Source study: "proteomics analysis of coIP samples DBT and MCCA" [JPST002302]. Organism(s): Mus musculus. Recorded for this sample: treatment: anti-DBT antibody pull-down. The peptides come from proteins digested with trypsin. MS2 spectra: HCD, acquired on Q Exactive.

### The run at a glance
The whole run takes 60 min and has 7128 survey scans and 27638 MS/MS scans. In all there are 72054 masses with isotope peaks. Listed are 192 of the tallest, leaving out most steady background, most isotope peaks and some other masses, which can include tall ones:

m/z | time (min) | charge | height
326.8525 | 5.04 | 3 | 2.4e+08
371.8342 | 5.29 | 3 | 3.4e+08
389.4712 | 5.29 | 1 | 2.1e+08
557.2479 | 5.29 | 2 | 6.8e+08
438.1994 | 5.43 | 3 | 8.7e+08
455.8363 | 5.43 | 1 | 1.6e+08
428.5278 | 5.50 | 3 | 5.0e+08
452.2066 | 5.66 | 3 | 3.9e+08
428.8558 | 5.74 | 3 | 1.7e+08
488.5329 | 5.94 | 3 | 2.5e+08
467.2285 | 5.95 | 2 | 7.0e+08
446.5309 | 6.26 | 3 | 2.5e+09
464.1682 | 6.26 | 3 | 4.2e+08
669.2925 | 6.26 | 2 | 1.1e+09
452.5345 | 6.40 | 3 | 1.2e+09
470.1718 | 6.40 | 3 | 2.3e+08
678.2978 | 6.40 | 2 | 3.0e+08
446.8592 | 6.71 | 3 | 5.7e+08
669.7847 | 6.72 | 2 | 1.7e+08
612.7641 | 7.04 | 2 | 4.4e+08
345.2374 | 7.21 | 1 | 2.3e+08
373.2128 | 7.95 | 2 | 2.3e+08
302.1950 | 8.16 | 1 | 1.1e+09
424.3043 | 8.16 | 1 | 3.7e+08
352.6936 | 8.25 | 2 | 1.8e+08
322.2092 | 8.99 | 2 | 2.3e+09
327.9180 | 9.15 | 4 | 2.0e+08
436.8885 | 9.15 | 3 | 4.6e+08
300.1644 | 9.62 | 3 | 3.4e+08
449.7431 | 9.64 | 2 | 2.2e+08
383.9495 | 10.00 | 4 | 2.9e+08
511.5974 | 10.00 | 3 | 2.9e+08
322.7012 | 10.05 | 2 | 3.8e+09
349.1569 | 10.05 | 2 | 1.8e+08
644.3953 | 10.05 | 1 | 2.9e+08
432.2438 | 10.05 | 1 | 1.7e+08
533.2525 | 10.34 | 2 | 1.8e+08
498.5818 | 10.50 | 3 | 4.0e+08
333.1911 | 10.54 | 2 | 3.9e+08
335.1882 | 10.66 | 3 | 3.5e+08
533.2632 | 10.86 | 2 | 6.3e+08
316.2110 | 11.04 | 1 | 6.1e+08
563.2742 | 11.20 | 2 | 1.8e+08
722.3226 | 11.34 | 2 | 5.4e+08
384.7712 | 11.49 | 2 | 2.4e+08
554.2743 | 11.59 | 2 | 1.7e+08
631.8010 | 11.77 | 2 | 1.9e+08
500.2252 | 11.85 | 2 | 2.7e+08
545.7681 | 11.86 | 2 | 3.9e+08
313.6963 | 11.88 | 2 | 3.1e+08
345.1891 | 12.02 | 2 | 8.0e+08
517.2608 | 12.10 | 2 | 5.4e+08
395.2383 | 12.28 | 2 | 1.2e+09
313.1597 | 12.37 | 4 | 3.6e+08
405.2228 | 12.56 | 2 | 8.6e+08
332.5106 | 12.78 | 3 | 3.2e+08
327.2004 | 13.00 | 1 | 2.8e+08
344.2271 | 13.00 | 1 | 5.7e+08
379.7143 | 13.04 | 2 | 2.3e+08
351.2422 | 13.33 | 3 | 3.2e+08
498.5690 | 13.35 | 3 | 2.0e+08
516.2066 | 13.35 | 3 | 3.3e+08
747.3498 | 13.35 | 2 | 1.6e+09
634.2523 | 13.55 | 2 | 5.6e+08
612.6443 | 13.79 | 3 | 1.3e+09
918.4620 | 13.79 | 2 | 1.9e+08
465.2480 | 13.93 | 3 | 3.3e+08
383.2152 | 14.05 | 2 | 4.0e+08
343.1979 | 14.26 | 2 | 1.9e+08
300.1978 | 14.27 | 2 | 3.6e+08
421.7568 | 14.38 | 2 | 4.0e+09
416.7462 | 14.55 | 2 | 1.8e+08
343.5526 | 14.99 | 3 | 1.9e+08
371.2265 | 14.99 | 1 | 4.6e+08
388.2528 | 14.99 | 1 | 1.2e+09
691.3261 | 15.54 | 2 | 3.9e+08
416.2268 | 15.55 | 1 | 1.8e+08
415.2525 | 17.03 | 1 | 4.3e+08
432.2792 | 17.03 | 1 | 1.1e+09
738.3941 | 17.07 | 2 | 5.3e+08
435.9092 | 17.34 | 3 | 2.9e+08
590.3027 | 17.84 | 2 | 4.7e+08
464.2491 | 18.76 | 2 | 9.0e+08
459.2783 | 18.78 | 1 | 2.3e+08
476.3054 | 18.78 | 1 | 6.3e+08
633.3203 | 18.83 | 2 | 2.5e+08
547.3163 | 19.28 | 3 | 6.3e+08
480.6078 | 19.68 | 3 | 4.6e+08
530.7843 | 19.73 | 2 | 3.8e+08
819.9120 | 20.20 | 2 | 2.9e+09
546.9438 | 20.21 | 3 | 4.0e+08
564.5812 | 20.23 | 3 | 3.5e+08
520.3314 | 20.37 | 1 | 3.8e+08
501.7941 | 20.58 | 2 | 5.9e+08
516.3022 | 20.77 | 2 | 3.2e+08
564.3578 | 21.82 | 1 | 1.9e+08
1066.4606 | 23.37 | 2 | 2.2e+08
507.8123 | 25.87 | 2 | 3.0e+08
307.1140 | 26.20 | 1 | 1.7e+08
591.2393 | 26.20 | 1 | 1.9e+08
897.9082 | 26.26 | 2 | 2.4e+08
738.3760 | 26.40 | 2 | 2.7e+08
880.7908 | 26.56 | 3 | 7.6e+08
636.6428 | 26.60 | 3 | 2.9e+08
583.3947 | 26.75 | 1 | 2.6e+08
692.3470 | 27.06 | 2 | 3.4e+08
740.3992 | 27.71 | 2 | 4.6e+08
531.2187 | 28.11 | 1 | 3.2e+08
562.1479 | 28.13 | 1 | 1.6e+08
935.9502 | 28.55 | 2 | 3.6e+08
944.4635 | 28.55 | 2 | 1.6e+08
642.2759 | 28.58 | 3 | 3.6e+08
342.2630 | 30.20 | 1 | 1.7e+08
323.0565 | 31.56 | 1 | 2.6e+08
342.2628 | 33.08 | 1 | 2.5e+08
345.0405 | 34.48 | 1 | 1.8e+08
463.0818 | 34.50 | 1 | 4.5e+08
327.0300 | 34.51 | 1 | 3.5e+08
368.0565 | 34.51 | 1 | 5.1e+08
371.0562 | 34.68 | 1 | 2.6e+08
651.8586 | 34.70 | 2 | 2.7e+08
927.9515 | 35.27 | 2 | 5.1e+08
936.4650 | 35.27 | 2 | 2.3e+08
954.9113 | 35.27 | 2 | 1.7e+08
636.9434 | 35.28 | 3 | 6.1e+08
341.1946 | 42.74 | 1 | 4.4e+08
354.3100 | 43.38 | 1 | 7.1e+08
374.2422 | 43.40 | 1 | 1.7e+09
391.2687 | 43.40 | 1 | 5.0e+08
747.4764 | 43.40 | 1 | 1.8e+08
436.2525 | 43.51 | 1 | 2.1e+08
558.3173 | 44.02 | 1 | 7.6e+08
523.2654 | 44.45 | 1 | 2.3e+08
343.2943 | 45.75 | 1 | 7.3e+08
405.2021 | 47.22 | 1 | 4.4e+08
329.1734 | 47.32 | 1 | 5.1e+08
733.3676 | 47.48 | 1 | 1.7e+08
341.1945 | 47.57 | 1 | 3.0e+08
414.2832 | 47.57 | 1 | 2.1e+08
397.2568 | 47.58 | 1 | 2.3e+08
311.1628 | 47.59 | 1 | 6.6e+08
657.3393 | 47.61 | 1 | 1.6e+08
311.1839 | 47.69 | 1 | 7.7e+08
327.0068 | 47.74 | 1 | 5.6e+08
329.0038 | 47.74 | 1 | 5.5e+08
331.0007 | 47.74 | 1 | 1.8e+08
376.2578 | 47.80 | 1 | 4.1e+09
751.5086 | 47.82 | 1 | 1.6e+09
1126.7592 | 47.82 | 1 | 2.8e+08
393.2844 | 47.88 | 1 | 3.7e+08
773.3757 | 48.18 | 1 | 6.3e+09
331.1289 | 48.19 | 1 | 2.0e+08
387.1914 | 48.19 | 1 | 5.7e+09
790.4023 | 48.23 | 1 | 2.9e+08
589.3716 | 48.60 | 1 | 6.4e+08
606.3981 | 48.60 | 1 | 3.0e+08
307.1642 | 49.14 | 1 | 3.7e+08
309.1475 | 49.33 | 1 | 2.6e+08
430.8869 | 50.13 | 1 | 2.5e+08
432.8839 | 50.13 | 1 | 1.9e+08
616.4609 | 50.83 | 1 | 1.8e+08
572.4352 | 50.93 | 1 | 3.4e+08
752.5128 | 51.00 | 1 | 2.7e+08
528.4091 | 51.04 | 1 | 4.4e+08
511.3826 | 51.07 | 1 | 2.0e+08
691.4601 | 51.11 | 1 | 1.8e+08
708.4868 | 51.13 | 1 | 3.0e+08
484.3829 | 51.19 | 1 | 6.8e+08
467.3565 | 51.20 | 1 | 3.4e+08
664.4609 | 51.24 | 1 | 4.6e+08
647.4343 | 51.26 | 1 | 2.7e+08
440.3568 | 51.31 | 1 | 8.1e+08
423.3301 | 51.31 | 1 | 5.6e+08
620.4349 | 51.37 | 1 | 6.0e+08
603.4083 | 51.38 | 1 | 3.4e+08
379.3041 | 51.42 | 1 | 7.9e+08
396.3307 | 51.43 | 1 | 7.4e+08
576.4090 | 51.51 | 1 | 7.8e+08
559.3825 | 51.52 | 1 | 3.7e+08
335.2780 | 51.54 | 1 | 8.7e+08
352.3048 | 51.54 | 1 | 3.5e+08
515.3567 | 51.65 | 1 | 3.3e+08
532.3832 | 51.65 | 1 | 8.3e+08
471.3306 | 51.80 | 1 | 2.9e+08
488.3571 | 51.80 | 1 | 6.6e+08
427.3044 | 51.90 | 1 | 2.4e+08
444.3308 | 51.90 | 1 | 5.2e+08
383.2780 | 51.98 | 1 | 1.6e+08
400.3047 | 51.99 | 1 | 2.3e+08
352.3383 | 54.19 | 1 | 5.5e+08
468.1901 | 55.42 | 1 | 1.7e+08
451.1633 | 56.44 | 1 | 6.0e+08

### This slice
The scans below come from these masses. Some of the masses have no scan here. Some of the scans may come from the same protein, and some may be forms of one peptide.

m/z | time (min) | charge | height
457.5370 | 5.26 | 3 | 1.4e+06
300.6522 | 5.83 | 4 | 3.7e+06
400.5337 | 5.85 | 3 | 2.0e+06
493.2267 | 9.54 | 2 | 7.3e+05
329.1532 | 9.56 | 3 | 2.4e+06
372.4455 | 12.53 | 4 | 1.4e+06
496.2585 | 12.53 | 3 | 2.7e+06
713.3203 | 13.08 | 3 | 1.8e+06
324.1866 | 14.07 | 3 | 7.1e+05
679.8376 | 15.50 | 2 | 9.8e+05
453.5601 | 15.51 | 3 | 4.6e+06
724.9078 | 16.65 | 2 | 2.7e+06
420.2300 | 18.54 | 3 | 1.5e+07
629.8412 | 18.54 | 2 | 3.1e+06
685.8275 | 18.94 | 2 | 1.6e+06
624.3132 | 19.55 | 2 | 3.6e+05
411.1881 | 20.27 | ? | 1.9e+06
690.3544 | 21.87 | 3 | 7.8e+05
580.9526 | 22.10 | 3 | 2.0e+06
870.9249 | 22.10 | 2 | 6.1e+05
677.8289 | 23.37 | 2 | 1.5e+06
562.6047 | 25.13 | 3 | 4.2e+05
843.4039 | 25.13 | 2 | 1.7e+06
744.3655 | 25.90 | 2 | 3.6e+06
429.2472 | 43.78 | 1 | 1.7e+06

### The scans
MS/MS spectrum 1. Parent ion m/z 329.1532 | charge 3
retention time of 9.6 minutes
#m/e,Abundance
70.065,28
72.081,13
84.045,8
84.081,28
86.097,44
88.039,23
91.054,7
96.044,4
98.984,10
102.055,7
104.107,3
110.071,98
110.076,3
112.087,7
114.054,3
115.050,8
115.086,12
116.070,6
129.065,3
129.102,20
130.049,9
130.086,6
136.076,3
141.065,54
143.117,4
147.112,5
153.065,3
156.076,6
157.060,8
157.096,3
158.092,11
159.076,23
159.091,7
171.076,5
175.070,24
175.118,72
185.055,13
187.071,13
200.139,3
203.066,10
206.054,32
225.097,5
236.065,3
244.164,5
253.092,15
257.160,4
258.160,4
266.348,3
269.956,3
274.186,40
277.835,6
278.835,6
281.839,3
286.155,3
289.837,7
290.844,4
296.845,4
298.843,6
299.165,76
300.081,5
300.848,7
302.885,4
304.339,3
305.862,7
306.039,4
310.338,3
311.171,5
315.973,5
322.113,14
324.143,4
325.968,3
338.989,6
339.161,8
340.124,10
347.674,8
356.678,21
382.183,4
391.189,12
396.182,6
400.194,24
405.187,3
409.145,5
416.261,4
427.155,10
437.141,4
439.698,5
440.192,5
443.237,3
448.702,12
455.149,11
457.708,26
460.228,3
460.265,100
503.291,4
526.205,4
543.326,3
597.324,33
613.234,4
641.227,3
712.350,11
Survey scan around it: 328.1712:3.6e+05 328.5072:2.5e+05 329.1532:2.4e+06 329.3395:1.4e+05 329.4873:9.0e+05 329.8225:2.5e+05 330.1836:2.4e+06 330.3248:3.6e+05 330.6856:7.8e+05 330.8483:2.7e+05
Labelled peaks: 175.12 y1+ +R, 274.19 y2+ +V, 460.27 y3+ +W, 597.32 y4+ +H, 299.17 y4++, 712.35 y5+ +D, 356.68 y5++, 400.19 y6++ +S, 457.71 y7++ +D, 187.07 b2+ +AD, 158.09 y1-NH3+, 257.16 y2-NH3+, 443.24 y3-NH3+, 347.67 y5-H2O++, 391.19 y6-H2O++, 448.70 y7-H2O++, 159.08 a2+, 175.07 int(DS-CO), 185.06 int(DS-H2O), 203.07 int(DS), 225.10 int(DH-CO), 253.09 int(DH), 258.16 int(WV-CO), 286.16 int(WV), 322.11 int(SDH-H2O), 324.14 int(HW), 340.12 int(SDH), 455.15 int(DSDH), 526.21 int(SDHW), 72.08 immonium V, 88.04 immonium D, 110.07 immonium H, 112.09 immonium R-NH3, 159.09 immonium W
Plausible peptides:
- ADSDHWVR	0.99
Protein: Titin (Ttn, A2ASS6)

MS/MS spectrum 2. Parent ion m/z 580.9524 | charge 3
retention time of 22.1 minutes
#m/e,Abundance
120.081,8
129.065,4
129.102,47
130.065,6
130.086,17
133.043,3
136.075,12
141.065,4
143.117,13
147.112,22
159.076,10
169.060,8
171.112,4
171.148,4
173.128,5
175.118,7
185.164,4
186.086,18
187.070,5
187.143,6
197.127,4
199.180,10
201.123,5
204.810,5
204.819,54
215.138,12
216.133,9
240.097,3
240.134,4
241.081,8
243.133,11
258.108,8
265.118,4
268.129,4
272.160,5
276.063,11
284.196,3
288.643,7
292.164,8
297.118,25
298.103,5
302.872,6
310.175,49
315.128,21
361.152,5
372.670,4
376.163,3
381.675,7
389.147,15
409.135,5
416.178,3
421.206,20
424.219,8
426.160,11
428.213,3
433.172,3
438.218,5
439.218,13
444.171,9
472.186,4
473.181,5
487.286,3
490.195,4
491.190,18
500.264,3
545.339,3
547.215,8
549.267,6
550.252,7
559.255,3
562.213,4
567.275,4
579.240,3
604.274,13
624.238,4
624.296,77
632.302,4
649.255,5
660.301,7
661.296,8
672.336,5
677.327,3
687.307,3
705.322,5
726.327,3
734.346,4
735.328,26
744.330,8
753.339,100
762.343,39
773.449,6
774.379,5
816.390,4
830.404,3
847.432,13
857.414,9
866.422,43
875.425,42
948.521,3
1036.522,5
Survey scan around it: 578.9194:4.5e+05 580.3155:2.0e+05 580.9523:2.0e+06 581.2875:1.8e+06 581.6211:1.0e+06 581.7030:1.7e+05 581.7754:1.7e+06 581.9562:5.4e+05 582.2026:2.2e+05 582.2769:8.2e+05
Labelled peaks: 147.11 y1+ +K, 310.18 y2+ +Y, 439.22 y3+ +E, 567.28 y4+ +Q, 624.30 y5+ +G, 753.34 y6+ +E, 866.42 y7+ +I, 1036.52 y9+ +GL, 216.13 b2+ +SK, 376.16 b3+ +C(+57.02), 491.19 b4+ +D, 604.27 b5+ +I, 705.32 b6+ +T, 762.34 b7+ +G, 381.68 b7++, 875.43 b8+ +L, 438.22 b8++, 129.10 y1-H2O+, 130.09 y1-NH3+, 292.16 y2-H2O+, 421.21 y3-H2O+, 549.27 y4-H2O+, 550.25 y4-NH3+, 735.33 y6-H2O+, 473.18 b4-H2O+, 687.31 b6-H2O+, 744.33 b7-H2O+, 372.67 b7-H2O++, 857.41 b8-H2O+, 677.33 a6+, 734.35 a7+, 847.43 a8+, 141.07 int(TG-H2O), 143.12 int(GL-CO), 159.08 int(TG), 169.06 int(EG-H2O), 171.11 int(GL), 186.09 int(GQ), 187.07 int(EG), 187.14 int(IT-CO), 197.13 int(IT-H2O), 215.14 int(IT), 240.10 int(QE-H2O), 243.13 int(IE), 258.11 int(QE), 272.16 int(ITG), 276.06 int(C(+57.02)D), 284.20 int(GLI), 297.12 int(EGQ-H2O), 315.13 int(EGQ), 389.15 int(C(+57.02)DI), 428.21 int(IEGQ), 444.17 int(EGQE), 490.20 int(C(+57.02)DIT), 133.04 immonium C(cam), 136.08 immonium Y
Plausible peptides:
- SKC(+57.02)DITGLIEGQEYK	0.99
Protein: Titin (Ttn, A2ASS6)

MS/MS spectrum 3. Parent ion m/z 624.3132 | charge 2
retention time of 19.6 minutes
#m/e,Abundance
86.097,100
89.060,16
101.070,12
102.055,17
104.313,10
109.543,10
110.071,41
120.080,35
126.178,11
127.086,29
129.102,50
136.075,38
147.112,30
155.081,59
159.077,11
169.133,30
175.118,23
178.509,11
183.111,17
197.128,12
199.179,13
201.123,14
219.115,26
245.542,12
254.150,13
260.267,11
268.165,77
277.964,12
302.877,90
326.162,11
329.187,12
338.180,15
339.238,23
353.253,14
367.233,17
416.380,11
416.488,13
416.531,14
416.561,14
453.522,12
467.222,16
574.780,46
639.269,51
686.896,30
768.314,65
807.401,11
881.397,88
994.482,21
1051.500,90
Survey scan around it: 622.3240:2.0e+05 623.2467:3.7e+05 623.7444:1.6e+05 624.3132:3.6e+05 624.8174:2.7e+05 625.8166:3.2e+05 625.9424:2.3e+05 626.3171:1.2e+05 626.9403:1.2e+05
Labelled peaks: 175.12 y1+ +R, 338.18 y2+ +Y, 467.22 y3+ +E, 639.27 y5+ +GN(+0.98), 768.31 y6+ +E, 881.40 y7+ +I, 994.48 y8+ +L, 1051.50 y9+ +G, 574.78 y10++ +P, 197.13 b2+ +VP, 254.15 b3+ +G, 367.23 b4+ +L, 169.13 a2+, 339.24 a4+, 127.09 int(PG-CO), 155.08 int(PG), 268.17 int(PGL), 86.10 immonium L/I, 102.06 immonium E, 136.08 immonium Y
Plausible peptides:
- VPGLIEGN(+0.98)EYR	0.98
Protein: Titin (Ttn, A2ASS6)

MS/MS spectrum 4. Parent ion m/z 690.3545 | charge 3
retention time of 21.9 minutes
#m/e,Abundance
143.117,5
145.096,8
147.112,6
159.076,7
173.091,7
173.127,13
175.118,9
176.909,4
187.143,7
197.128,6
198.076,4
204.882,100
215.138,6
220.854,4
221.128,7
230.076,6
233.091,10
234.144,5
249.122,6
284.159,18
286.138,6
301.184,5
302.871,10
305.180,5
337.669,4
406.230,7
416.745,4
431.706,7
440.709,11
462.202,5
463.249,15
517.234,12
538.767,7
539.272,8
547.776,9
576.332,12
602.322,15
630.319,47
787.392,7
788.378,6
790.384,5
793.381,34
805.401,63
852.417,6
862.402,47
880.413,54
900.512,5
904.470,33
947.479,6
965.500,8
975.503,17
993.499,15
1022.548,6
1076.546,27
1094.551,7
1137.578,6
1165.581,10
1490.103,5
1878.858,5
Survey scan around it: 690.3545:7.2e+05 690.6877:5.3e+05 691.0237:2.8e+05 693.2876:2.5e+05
Labelled peaks: 147.11 y1+ +K, 234.14 y2+ +S, 305.18 y3+ +A, 406.23 y4+ +T, 463.25 y5+ +G, 576.33 y6+ +L, 805.40 y8+ +NN(+0.98), 904.47 y9+ +V, 975.50 y10+ +A, 1076.55 y11+ +T, 517.23 b5+, 630.32 b6+ +L, 793.38 b7+ +Y, 880.41 b8+ +S, 440.71 b8++, 993.50 b9+ +I, 1094.55 b10+ +T, 547.78 b10++, 1165.58 b11+ +A, 337.67 y7-NH3++, 787.39 y8-H2O+, 788.38 y8-NH3+, 862.40 b8-H2O+, 431.71 b8-H2O++, 538.77 b10-H2O++, 602.32 a6+, 852.42 a8+, 965.50 a9+, 145.10 int(TA-CO), 159.08 int(TG), 173.09 int(TA), 187.14 int(IT-CO), 197.13 int(IT-H2O), 215.14 int(IT), 230.08 int(NN(+0.98)), 286.14 int(N(+0.98)LG), 539.27 b10-H2O++ iso1
Plausible peptides:
- RSDTGLYSITAVNN(+0.98)LGTASK	0.55
- RSDTGLYSITAVN(+0.98)NLGTASK	0.40
Protein: Titin (Ttn, A2ASS6)

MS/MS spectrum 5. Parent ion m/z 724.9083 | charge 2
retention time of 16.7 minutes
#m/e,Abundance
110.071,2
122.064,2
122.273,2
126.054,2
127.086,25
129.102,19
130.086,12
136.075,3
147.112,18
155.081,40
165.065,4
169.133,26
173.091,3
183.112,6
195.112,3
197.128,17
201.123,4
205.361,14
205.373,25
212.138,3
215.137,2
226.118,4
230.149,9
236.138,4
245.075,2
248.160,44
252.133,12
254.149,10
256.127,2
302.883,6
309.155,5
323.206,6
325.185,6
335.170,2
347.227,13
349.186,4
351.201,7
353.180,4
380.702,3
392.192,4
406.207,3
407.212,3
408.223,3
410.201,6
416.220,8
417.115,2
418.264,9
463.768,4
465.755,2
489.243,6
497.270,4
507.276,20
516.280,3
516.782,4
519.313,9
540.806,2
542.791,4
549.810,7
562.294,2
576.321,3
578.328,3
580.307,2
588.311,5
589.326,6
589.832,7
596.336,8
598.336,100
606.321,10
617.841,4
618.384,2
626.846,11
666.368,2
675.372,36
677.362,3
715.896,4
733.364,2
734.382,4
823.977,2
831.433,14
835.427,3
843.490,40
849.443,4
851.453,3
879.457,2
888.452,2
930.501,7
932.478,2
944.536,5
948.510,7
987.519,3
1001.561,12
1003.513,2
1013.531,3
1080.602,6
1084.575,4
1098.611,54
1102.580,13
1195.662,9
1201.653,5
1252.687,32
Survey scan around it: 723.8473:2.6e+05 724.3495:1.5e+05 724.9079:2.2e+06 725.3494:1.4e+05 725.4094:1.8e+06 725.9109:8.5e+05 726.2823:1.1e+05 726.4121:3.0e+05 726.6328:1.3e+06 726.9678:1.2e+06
Labelled peaks: 147.11 y1+ +K, 248.16 y2+ +T, 347.23 y3+ +V, 418.26 y4+ +A, 519.31 y5+ +T, 618.38 y6+ +V, 843.49 y8+ +PQ, 944.54 y9+ +T, 1001.56 y10+ +G, 1098.61 y11+ +P, 549.81 y11++, 1195.66 y12+ +P, 598.34 y12++, 1252.69 y13+ +G, 626.85 y13++, 675.37 y14++ +P, 197.13 b2+ +VP, 254.15 b3+ +G, 351.20 b4+ +P, 606.32 b7+ +PGT, 831.43 b9+ +PQ, 930.50 b10+ +V, 1102.58 b12+ +TA, 1201.65 b13+ +V, 129.10 y1-H2O+, 130.09 y1-NH3+, 230.15 y2-H2O+, 463.77 y9-H2O++, 1080.60 y11-H2O+, 540.81 y11-H2O++, 589.33 y12-H2O++, 617.84 y13-H2O++, 666.37 y14-H2O++, 236.14 b3-H2O+, 588.31 b7-H2O+, 1013.53 b11-H2O+, 1084.58 b12-H2O+, 169.13 a2+, 323.21 a4+, 578.33 a7+, 715.90 prec-H2O++, 127.09 int(PG-CO), 155.08 int(PG), 173.09 int(TA), 183.11 int(VT-H2O), 195.11 int(PP), 201.12 int(VT), 226.12 int(PQ), 252.13 int(PGP), 256.13 int(PGT), 309.16 int(GPPG), 325.19 int(PQV), 349.19 int(PGPP), 353.18 int(PPGT), 406.21 int(PGPPG), 497.27 int(PQVTA), 580.31 int(PGTPQV), 596.34 int(PQVTAV), 589.83 y12-H2O++ iso1
Plausible peptides:
- VPGPPGTPQVTAVTK	0.99
Protein: Titin (Ttn, A2ASS6)

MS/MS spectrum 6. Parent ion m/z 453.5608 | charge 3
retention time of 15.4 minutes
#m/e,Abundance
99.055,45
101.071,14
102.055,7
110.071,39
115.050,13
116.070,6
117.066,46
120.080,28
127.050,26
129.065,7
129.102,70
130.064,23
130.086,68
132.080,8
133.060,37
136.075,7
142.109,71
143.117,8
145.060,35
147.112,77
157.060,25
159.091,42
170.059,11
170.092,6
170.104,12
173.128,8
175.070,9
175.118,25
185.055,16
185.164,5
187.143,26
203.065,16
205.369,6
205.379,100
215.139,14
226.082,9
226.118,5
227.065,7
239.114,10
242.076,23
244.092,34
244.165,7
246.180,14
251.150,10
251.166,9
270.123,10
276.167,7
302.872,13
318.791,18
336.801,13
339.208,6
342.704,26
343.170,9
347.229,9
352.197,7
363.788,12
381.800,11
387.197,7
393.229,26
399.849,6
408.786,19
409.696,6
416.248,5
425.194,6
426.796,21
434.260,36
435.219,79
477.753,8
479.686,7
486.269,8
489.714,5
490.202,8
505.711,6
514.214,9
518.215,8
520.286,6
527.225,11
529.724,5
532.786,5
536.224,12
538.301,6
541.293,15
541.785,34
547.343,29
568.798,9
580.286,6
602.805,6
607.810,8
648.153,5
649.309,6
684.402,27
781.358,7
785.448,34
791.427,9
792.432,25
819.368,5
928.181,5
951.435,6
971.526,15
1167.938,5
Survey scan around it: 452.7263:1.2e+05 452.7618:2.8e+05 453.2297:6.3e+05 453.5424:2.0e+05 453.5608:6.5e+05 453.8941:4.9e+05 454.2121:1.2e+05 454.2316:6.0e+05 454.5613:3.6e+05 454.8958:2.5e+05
Labelled peaks: 147.11 y1+ +K, 246.18 y2+ +V, 347.23 y3+ +T, 434.26 y4+ +S, 547.34 y5+ +I, 684.40 y6+ +H, 342.70 y6++, 785.45 y7+ +T, 393.23 y7++, 971.53 y8+ +W, 486.27 y8++, 607.81 y10++ +DQ, 145.06 b2+ +GS, 129.10 y1-H2O+, 130.09 y1-NH3+, 416.25 y4-H2O+, 477.75 y8-NH3++, 541.29 y9-H2O++, 541.79 y9-NH3++, 127.05 b2-H2O+, 242.08 b3-H2O+, 117.07 a2+, 352.20 int(THI), 425.19 int(WTH), 101.07 immonium Q, 110.07 immonium H, 159.09 immonium W
Plausible peptides:
- GSDQWTHISTVK	0.99
Protein: Titin (Ttn, A2ASS6)

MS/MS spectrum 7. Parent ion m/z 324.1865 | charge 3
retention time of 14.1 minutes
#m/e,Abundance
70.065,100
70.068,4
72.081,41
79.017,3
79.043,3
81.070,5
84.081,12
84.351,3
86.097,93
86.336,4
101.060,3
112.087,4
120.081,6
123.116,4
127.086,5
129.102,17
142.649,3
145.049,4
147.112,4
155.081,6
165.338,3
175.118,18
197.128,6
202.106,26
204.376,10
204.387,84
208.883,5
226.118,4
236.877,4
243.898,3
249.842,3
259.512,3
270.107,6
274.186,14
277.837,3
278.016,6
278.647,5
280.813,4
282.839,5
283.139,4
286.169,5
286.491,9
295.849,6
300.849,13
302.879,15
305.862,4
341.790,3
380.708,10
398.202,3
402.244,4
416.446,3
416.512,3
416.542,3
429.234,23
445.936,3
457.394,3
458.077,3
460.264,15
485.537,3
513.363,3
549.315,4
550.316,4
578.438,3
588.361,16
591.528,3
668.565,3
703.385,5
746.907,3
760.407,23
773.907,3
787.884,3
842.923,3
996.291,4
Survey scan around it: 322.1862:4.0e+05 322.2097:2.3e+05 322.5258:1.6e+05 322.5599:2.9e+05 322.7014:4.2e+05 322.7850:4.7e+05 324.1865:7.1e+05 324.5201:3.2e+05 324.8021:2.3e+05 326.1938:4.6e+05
Labelled peaks: 175.12 y1+ +R, 274.19 y2+ +V, 460.26 y3+ +W, 588.36 y4+ +K, 703.39 y5+ +D, 760.41 y6+ +G, 380.71 y6++, 429.23 y7++ +P, 286.49 y7+++, 286.17 y4-NH3++, 127.09 int(PG-CO), 155.08 int(PG), 270.11 int(PGD), 398.20 int(PGDK), 70.07 immonium P, 72.08 immonium V, 84.08 immonium K-NH3, 86.10 immonium L/I, 112.09 immonium R-NH3
Plausible peptides:
- LPGDKWVR	0.99
Protein: Titin (Ttn, A2ASS6)

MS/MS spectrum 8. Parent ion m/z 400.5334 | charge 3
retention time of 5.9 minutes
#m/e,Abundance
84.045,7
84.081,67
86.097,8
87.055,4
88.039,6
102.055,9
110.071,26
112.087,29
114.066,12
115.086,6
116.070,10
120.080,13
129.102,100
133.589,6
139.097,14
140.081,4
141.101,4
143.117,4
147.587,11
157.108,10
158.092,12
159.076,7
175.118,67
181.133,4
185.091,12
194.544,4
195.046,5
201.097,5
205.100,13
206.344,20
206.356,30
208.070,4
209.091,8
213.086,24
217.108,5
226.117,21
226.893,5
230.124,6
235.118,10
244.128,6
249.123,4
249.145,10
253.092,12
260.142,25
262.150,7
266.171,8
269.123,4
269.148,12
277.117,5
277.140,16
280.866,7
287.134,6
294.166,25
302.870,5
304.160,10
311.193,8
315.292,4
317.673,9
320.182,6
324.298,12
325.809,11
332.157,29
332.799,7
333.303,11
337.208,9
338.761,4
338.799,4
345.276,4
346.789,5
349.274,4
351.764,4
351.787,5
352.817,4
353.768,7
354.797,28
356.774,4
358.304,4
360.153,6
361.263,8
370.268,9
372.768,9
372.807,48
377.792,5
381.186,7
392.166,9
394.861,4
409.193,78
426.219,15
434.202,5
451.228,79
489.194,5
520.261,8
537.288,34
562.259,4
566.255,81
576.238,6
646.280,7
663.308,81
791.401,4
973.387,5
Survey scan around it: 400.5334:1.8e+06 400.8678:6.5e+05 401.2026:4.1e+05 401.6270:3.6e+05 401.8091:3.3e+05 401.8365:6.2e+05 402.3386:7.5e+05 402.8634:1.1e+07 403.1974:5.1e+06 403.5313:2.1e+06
Labelled peaks: 175.12 y1+ +R, 304.16 y2+ +E, 451.23 y3+ +F, 226.12 y3++, 566.26 y4+ +D, 663.31 y5+ +P, 332.16 y5++, 791.40 y6+ +K, 294.17 b2+ +RH, 147.59 b2++, 409.19 b3+ +D, 205.10 b3++, 537.29 b4+ +K, 269.15 b4++, 317.67 b5++ +P, 157.11 y1-H2O+, 158.09 y1-NH3+, 287.13 y2-NH3+, 434.20 y3-NH3+, 646.28 y5-NH3+, 277.14 b2-NH3+, 392.17 b3-NH3+, 520.26 b4-NH3+, 260.14 b4-H2O++, 266.17 a2+, 394.86 prec-NH3+++, 185.09 int(PD-CO), 213.09 int(PD), 244.13 int(DK), 249.12 int(FE-CO), 253.09 int(HD), 277.12 int(FE), 360.15 int(PDF), 381.19 int(HDK), 489.19 int(PDFE), 84.05 immonium E-H2O, 84.08 immonium K-NH3, 88.04 immonium D, 102.06 immonium E, 110.07 immonium H, 112.09 immonium R-NH3, 120.08 immonium F
Plausible peptides:
- RHDKPDFER	0.99
Protein: Titin (Ttn, A2ASS6)

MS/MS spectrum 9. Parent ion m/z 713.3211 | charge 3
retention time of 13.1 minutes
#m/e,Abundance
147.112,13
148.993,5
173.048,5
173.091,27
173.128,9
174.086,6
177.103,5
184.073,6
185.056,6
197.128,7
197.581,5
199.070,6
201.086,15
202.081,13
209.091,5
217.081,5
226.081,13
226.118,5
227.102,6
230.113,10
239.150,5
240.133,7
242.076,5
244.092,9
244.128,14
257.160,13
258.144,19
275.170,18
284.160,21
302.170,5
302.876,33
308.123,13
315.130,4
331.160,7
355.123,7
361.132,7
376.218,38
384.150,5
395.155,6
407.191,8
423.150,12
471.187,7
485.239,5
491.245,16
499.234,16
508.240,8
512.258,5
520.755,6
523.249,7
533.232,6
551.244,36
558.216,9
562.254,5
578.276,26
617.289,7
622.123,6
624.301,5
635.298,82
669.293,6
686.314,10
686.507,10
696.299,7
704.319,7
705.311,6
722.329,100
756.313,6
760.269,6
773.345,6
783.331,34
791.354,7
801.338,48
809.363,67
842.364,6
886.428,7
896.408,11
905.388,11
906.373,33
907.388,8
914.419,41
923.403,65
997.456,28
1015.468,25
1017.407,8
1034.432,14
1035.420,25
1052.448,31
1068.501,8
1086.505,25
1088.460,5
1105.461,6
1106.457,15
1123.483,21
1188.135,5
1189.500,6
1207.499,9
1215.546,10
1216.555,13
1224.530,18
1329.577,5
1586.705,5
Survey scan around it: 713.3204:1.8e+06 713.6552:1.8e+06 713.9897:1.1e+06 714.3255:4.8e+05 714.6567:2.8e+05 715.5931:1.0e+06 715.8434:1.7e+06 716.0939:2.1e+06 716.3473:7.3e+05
Labelled peaks: 147.11 y1+ +K, 275.17 y2+ +Q, 376.22 y3+ +T, 491.25 y4+ +D, 578.28 y5+ +S, 635.30 y6+ +G, 722.33 y7+ +S, 809.36 y8+ +S, 923.40 y9+ +N, 1052.45 y10+ +E, 1123.48 y11+ +A, 1224.53 y12+ +T, 244.13 b2+ +KD, 331.16 b3+ +S, 551.24 b5+ +GY, 801.34 b7+ +YS, 914.42 b8+ +L, 1015.47 b9+ +T, 508.24 b9++, 1086.51 b10+ +A, 1215.55 b11+ +E, 257.16 y2-H2O+, 258.14 y2-NH3+, 617.29 y6-H2O+, 704.32 y7-H2O+, 791.35 y8-H2O+, 905.39 y9-H2O+, 906.37 y9-NH3+, 1034.43 y10-H2O+, 1035.42 y10-NH3+, 1106.46 y11-NH3+, 1207.50 y12-NH3+, 226.12 b2-H2O+, 227.10 b2-NH3+, 533.23 b5-H2O+, 696.30 b6-H2O+, 783.33 b7-H2O+, 896.41 b8-H2O+, 997.46 b9-H2O+, 499.23 b9-H2O++, 1068.50 b10-H2O+, 523.25 a5+, 773.35 a7+, 886.43 a8+, 173.09 int(TA), 174.09 int(NS-CO), 184.07 int(NS-H2O), 199.07 int(DT-H2O), 201.09 int(AE), 202.08 int(NS), 217.08 int(DT), 226.08 int(EN-H2O), 230.11 int(TQ), 244.09 int(EN), 284.16 int(SLT-H2O), 302.17 int(SLT), 308.12 int(SGY), 315.13 int(AEN), 361.13 int(GSDT), 423.15 int(DSGY), 471.19 int(SGYY), 1216.56 b11+ iso1
Plausible peptides:
- KDSGYYSLTAENSSGSDTQK	0.99
Protein: Titin (Ttn, A2ASS6)

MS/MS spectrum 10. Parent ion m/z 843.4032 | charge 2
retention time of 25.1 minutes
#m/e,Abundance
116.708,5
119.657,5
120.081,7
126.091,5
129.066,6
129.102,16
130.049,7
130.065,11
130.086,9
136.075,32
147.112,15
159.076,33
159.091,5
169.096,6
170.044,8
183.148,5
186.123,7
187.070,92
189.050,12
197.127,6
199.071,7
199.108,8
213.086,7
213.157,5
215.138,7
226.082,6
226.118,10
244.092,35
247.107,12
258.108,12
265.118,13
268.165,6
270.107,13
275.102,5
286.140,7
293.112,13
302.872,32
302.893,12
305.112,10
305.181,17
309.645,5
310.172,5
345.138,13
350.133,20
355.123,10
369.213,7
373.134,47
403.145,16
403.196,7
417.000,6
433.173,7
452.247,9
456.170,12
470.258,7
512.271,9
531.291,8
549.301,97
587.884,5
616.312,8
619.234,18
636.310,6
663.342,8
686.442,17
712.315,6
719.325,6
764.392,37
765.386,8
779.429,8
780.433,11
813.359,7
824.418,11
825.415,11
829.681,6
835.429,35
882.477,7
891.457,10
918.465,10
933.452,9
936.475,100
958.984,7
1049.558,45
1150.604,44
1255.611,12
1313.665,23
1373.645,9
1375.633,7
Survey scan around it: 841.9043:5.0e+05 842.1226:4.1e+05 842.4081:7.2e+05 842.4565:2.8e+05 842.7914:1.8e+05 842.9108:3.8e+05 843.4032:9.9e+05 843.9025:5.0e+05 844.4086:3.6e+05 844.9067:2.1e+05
Labelled peaks: 147.11 y1+ +K, 305.18 y3+ +GT, 452.25 y4+ +F, 549.30 y5+ +P, 663.34 y6+ +N, 764.39 y7+ +T, 835.43 y8+ +A, 936.48 y9+ +T, 1049.56 y10+ +I, 1150.60 y11+ +T, 1313.67 y12+ +Y, 187.07 b2+ +DA, 244.09 b3+ +G, 373.13 b4+ +E, 129.10 y1-H2O+, 130.09 y1-NH3+, 531.29 y5-H2O+, 918.47 y9-H2O+, 226.08 b3-H2O+, 355.12 b4-H2O+, 619.23 b6-H2O+, 159.08 a2+, 345.14 a4+, 129.07 int(AG), 197.13 int(TI-H2O), 215.14 int(TI), 247.11 int(YT-H2O), 258.11 int(AGE), 265.12 int(YT), 275.10 int(EY-H2O), 293.11 int(EY), 350.13 int(GEY), 403.20 int(PFGT), 120.08 immonium F, 136.08 immonium Y
Plausible peptides:
- DAGEYTITATNPFGTK	0.99
Protein: Titin (Ttn, A2ASS6)

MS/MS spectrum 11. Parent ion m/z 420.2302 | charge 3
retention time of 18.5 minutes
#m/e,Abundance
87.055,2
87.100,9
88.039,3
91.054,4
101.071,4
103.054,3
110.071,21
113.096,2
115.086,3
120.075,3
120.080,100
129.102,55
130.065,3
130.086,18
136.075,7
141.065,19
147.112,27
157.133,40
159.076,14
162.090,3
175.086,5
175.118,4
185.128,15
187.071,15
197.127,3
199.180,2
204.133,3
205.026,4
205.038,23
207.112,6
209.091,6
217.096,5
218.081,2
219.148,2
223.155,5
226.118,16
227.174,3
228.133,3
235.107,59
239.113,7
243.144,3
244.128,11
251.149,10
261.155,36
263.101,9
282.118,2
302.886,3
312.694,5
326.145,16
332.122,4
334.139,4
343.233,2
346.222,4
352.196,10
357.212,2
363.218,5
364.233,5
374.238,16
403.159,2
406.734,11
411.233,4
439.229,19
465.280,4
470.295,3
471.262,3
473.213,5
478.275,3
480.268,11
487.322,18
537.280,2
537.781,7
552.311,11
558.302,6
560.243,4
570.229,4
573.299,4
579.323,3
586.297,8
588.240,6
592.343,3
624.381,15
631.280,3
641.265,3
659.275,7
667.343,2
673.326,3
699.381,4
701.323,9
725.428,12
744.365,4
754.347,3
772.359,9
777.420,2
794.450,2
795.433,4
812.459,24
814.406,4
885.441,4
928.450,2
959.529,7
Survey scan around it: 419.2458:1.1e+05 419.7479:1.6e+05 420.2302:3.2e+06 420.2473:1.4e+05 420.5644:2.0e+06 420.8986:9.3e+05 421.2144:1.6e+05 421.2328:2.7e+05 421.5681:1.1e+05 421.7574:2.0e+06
Labelled peaks: 147.11 y1+ +K, 261.16 y2+ +N, 374.24 y3+ +I, 487.32 y4+ +L, 624.38 y5+ +H, 312.69 y5++, 725.43 y6+ +T, 363.22 y6++, 812.46 y7+ +S, 406.73 y7++, 959.53 y8+ +F, 480.27 y8++, 537.78 y9++ +D, 573.30 y10++ +A, 185.13 b2+ +IA, 772.36 b7+, 885.44 b8+ +L, 129.10 y1-H2O+, 130.09 y1-NH3+, 243.14 y2-H2O+, 244.13 y2-NH3+, 357.21 y3-NH3+, 470.30 y4-NH3+, 794.45 y7-H2O+, 795.43 y7-NH3+, 471.26 y8-H2O++, 754.35 b7-H2O+, 157.13 a2+, 744.37 a7+, 159.08 int(AD-CO), 187.07 int(AD), 199.18 int(LI-CO), 207.11 int(FS-CO), 217.10 int(FS-H2O), 223.16 int(HL-CO), 227.17 int(LI), 228.13 int(IN), 235.11 int(FS), 239.11 int(TH), 251.15 int(HL), 263.10 int(DF), 326.15 int(STH), 334.14 int(ADF), 352.20 int(THL), 364.23 int(HLI), 439.23 int(STHL), 465.28 int(THLI), 473.21 int(FSTH), 478.28 int(HLIN), 87.06 immonium N, 88.04 immonium D, 110.07 immonium H, 120.08 immonium F
Plausible peptides:
- IADFSTHLINK	0.99
Protein: Titin (Ttn, A2ASS6)

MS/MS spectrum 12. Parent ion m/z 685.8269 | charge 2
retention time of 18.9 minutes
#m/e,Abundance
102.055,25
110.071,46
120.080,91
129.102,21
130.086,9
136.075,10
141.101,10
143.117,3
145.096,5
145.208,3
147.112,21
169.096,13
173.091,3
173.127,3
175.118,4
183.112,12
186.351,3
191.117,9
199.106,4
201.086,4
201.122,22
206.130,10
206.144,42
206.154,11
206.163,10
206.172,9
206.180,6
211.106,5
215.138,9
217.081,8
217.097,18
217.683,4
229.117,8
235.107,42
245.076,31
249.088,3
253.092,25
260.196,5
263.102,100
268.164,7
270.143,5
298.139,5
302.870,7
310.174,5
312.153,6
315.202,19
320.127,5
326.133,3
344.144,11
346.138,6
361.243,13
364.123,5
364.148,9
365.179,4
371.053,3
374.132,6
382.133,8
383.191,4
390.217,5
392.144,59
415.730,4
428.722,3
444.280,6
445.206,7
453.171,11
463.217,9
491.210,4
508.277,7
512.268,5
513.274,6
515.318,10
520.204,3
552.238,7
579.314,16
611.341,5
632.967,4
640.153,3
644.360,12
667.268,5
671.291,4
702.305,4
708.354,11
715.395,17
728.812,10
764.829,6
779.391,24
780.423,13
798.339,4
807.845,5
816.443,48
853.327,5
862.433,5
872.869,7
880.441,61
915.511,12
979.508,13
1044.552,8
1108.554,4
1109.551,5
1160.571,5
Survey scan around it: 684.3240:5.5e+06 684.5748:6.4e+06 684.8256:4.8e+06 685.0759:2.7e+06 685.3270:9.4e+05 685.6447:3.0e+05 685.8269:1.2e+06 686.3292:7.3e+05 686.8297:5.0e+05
Labelled peaks: 147.11 y1+ +K, 260.20 y2+ +L, 361.24 y3+ +T, 508.28 y4+ +M(+15.99), 579.31 y5+ +A, 708.35 y6+ +E, 779.39 y7+ +A, 880.44 y8+ +T, 979.51 y9+ +V, 1108.55 y10+ +E, 263.10 b2+ +FD, 392.14 b3+ +E, 491.21 b4+ +V, 129.10 y1-H2O+, 130.09 y1-NH3+, 444.28 y4-CH4SO+, 515.32 y5-CH4SO+, 644.36 y6-CH4SO+, 715.40 y7-CH4SO+, 816.44 y8-CH4SO+, 862.43 y8-H2O+, 915.51 y9-CH4SO+, 1044.55 y10-CH4SO+, 374.13 b3-H2O+, 235.11 a2+, 364.15 a3+, 463.22 a4+, 320.13 int(AM(+15.99)T), 326.13 int(DEV-H2O), 344.14 int(DEV), 102.06 immonium E, 120.08 immonium F, 1109.55 y10+ iso1
Plausible peptides:
- FDEVTAEAM(+15.99)TLK	0.99
Protein: Titin (Ttn, A2ASS6)

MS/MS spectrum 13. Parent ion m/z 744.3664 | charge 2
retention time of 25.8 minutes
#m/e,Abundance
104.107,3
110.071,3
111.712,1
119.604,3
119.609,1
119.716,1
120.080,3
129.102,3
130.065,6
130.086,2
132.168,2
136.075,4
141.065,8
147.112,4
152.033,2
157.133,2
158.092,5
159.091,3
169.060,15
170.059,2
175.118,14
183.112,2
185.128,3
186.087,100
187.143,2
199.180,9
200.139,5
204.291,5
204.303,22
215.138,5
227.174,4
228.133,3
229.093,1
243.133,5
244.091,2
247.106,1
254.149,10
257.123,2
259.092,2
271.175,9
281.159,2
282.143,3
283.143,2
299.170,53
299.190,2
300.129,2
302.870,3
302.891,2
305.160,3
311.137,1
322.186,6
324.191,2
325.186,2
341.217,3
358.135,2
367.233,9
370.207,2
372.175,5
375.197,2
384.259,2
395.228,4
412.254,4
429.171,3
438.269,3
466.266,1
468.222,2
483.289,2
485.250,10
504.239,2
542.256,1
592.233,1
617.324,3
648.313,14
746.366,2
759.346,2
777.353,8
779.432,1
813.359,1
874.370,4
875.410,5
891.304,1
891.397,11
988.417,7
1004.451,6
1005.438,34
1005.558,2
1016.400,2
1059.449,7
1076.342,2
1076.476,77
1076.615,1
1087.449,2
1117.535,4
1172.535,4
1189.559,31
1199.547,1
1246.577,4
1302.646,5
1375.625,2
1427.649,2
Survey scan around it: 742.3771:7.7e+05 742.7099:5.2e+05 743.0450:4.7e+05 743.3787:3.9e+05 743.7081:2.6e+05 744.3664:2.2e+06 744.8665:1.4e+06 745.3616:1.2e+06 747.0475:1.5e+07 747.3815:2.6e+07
Labelled peaks: 175.12 y1+ +R, 322.19 y2+ +F, 485.25 y3+ +Y, 648.31 y4+ +Y, 777.35 y5+ +E, 891.40 y6+ +N, 1005.44 y7+ +N, 1076.48 y8+ +A, 1189.56 y9+ +L, 1302.65 y10+ +L, 186.09 b2+ +AN, 299.17 b3+ +L, 412.25 b4+ +L, 483.29 b5+ +A, 305.16 y2-NH3+, 468.22 y3-NH3+, 759.35 y5-H2O+, 874.37 y6-NH3+, 988.42 y7-NH3+, 1059.45 y8-NH3+, 1172.54 y9-NH3+, 169.06 b2-NH3+, 281.16 b3-H2O+, 282.14 b3-NH3+, 395.23 b4-NH3+, 466.27 b5-NH3+, 158.09 a2+, 271.18 a3+, 384.26 a4+, 157.13 int(LA-CO), 185.13 int(LA), 199.18 int(LL-CO), 200.14 int(NL-CO), 227.17 int(LL), 228.13 int(NL), 229.09 int(NN), 244.09 int(NE), 283.14 int(YF-CO), 300.13 int(ANN), 311.14 int(YF), 341.22 int(NLL), 358.14 int(NNE), 429.17 int(ANNE), 120.08 immonium F, 136.08 immonium Y
Plausible peptides:
- ANLLANNEYYFR	0.99
Protein: Titin (Ttn, A2ASS6)

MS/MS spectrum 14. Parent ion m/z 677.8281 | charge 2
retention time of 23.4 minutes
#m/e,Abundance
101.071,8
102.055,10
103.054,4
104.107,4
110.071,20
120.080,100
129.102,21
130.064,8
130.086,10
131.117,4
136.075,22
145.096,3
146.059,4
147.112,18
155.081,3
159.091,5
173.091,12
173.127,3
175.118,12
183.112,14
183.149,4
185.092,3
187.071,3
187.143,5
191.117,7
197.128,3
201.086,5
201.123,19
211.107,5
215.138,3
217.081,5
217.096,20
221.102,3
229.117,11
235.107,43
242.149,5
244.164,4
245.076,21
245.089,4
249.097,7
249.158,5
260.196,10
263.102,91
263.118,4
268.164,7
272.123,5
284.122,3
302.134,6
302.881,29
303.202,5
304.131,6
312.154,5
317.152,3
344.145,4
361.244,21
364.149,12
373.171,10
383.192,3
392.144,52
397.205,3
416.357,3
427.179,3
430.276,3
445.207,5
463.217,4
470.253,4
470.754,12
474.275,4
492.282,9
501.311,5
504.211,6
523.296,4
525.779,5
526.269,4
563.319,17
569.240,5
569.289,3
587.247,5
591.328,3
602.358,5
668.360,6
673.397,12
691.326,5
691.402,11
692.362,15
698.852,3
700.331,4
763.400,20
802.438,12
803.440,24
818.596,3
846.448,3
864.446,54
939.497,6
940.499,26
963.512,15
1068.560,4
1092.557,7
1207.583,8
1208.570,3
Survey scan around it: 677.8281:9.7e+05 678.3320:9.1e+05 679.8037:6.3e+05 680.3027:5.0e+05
Relative to scan 12, this peptide measures about 16.00 Da lighter. Recurring here: scan 12's b2+, b3+, y1+, y2+ and y3+. Moved by the same mass: scan 12's y4+ to 492.28, y5+ to 563.32, y6+ to 692.36, y7+ to 763.40, y8+ to 864.45.
Labelled peaks: 147.11 y1+ +K, 260.20 y2+ +L, 361.24 y3+ +T, 492.28 y4+ +M, 563.32 y5+ +A, 692.36 y6+ +E, 763.40 y7+ +A, 864.45 y8+ +T, 963.51 y9+ +V, 1092.56 y10+ +E, 1207.58 y11+ +D, 263.10 b2+ +FD, 392.14 b3+ +E, 129.10 y1-H2O+, 130.09 y1-NH3+, 474.28 y4-H2O+, 245.09 b2-H2O+, 235.11 a2+, 364.15 a3+, 145.10 int(TA-CO), 155.08 int(TA-H2O), 173.09 int(TA), 173.13 int(VT-CO), 183.11 int(VT-H2O), 187.14 int(TL-CO), 197.13 int(TL-H2O), 201.09 int(AE), 201.12 int(VT), 211.11 int(EV-H2O), 215.14 int(TL), 217.08 int(DE-CO), 229.12 int(EV), 245.08 int(DE), 272.12 int(AEA), 284.12 int(TAE-H2O), 302.13 int(TAE), 304.13 int(AMT), 344.15 int(DEV), 373.17 int(TAEA), 102.06 immonium E, 120.08 immonium F
Plausible peptides:
- FDEVTAEAMTLK	0.99
Protein: Titin (Ttn, A2ASS6)

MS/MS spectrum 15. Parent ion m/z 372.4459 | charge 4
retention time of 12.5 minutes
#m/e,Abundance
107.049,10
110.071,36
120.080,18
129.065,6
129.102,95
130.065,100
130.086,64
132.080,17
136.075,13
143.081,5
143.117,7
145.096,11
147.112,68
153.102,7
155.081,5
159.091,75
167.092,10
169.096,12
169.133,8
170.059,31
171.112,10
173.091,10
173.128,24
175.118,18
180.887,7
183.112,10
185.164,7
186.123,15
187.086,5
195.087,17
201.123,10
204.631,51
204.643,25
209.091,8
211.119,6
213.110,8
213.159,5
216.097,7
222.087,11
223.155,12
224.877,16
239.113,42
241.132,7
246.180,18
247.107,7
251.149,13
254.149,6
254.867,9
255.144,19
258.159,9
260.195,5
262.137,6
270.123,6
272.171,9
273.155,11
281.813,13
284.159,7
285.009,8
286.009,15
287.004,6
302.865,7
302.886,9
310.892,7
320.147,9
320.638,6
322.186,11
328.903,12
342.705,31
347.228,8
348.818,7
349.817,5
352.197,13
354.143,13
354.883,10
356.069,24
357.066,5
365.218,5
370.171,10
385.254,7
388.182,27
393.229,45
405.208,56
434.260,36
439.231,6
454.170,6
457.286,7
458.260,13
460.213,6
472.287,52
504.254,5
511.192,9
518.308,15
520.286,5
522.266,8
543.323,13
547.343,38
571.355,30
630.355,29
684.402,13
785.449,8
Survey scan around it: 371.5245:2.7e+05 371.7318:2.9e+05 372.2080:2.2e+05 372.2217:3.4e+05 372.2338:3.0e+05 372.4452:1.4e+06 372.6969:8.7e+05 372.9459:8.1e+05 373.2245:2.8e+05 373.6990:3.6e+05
Against scan 6, the neutral mass is about 128.09 Da heavier. The peaks in common include scan 6's y2+, y3+, y4+, y5+, y6+, y6++, y7+ and y7++. Shifted by that mass: scan 6's b2+ to 273.16 (b3+ here).
Labelled peaks: 147.11 y1+ +K, 246.18 y2+ +V, 347.23 y3+ +T, 434.26 y4+ +S, 547.34 y5+ +I, 684.40 y6+ +H, 342.71 y6++, 785.45 y7+ +T, 393.23 y7++, 186.12 b2+ +KG, 273.16 b3+ +S, 388.18 b4+ +D, 129.10 y1-H2O+, 130.09 y1-NH3+, 169.10 b2-NH3+, 255.14 b3-H2O+, 370.17 b4-H2O+, 352.20 int(THI), 439.23 int(THIS), 110.07 immonium H, 159.09 immonium W
Plausible peptides:
- KGSDQWTHISTVK	0.99
Protein: Titin (Ttn, A2ASS6)

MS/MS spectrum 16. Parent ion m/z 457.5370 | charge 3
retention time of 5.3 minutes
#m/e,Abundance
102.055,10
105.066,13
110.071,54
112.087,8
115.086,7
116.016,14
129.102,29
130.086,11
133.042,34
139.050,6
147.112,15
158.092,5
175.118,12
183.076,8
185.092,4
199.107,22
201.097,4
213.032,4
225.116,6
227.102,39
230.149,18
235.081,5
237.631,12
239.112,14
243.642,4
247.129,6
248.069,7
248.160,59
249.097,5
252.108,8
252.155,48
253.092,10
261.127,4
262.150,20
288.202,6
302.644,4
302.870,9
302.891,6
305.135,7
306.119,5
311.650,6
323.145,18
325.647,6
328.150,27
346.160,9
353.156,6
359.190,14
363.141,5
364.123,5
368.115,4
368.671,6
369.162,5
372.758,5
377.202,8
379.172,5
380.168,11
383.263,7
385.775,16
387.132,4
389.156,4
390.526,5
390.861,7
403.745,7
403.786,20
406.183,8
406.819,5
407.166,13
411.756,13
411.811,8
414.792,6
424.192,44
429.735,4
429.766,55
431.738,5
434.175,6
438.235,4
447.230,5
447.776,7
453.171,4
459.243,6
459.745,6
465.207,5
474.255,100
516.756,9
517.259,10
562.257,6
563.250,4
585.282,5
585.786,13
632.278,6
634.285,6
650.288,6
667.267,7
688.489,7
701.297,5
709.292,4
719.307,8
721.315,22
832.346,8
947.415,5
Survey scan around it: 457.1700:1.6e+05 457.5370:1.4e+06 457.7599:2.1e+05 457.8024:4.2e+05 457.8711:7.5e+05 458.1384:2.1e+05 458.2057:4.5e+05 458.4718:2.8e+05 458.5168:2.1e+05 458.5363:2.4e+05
Labelled peaks: 147.11 y1+ +K, 248.16 y2+ +T, 377.20 y3+ +E, 474.26 y4+ +P, 237.63 y4++, 634.29 y5+ +C(+57.02), 721.32 y6+ +S, 947.42 y8+ +PE, 323.15 b3+ +ANH, 424.19 b4+ +T, 261.13 b5++ +P, 650.29 b6+ +E, 325.65 b6++, 369.16 b7++ +S, 129.10 y1-H2O+, 130.09 y1-NH3+, 230.15 y2-H2O+, 359.19 y3-H2O+, 832.35 y7-H2O+, 465.21 y8-H2O++, 305.14 b3-H2O+, 306.12 b3-NH3+, 406.18 b4-H2O+, 407.17 b4-NH3+, 632.28 b6-H2O+, 719.31 b7-H2O+, 158.09 a2+, 328.15 int(TPE), 353.16 int(NHT), 387.13 int(C(+57.02)PE), 102.06 immonium E, 110.07 immonium H, 133.04 immonium C(cam)
Plausible peptides:
- ANHTPESC(+57.02)PETK	0.99
Protein: Titin (Ttn, A2ASS6)

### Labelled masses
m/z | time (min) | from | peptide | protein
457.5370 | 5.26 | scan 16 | ANHTPESC(+57.02)PETK | Ttn
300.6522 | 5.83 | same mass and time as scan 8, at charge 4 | RHDKPDFER | Ttn
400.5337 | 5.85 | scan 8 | RHDKPDFER | Ttn
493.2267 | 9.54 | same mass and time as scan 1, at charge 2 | ADSDHWVR | Ttn
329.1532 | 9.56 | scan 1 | ADSDHWVR | Ttn
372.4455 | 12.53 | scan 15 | KGSDQWTHISTVK | Ttn
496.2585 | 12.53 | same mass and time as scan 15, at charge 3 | KGSDQWTHISTVK | Ttn
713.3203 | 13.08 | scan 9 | KDSGYYSLTAENSSGSDTQK | Ttn
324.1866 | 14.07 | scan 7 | LPGDKWVR | Ttn
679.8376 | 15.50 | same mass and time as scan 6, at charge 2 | GSDQWTHISTVK | Ttn
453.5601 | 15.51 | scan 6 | GSDQWTHISTVK | Ttn
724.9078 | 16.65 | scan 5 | VPGPPGTPQVTAVTK | Ttn
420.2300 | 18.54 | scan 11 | IADFSTHLINK | Ttn
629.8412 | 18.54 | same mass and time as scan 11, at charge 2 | IADFSTHLINK | Ttn
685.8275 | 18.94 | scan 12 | FDEVTAEAM(+15.99)TLK | Ttn
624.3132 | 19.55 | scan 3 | VPGLIEGN(+0.98)EYR | Ttn
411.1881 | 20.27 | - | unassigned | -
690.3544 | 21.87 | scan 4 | RSDTGLYSITAVNN(+0.98)LGTASK (site uncertain) | Ttn
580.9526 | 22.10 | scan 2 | SKC(+57.02)DITGLIEGQEYK | Ttn
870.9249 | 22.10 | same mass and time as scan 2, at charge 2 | SKC(+57.02)DITGLIEGQEYK | Ttn
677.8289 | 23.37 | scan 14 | FDEVTAEAMTLK | Ttn
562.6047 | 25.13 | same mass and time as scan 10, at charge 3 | DAGEYTITATNPFGTK | Ttn
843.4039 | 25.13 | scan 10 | DAGEYTITATNPFGTK | Ttn
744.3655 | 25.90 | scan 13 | ANLLANNEYYFR | Ttn
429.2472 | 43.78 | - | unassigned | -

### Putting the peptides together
- Scans 1, 2, 3, 4, 5, 6, 7, 8, 9, 10, 11, 12, 13, 14, 15 and 16: 15 peptides of Titin (Ttn, A2ASS6). These scans cover residues 17041-17055, 17124-17132, 17977-17996, 18951-18962, 19655-19665, 19851-19862, 20753-20772, 21020-21027, 21419-21426, 21874-21885, 22235-22250, 22795-22807, 23047-23061 and 23301-23311 of its 35213 residues.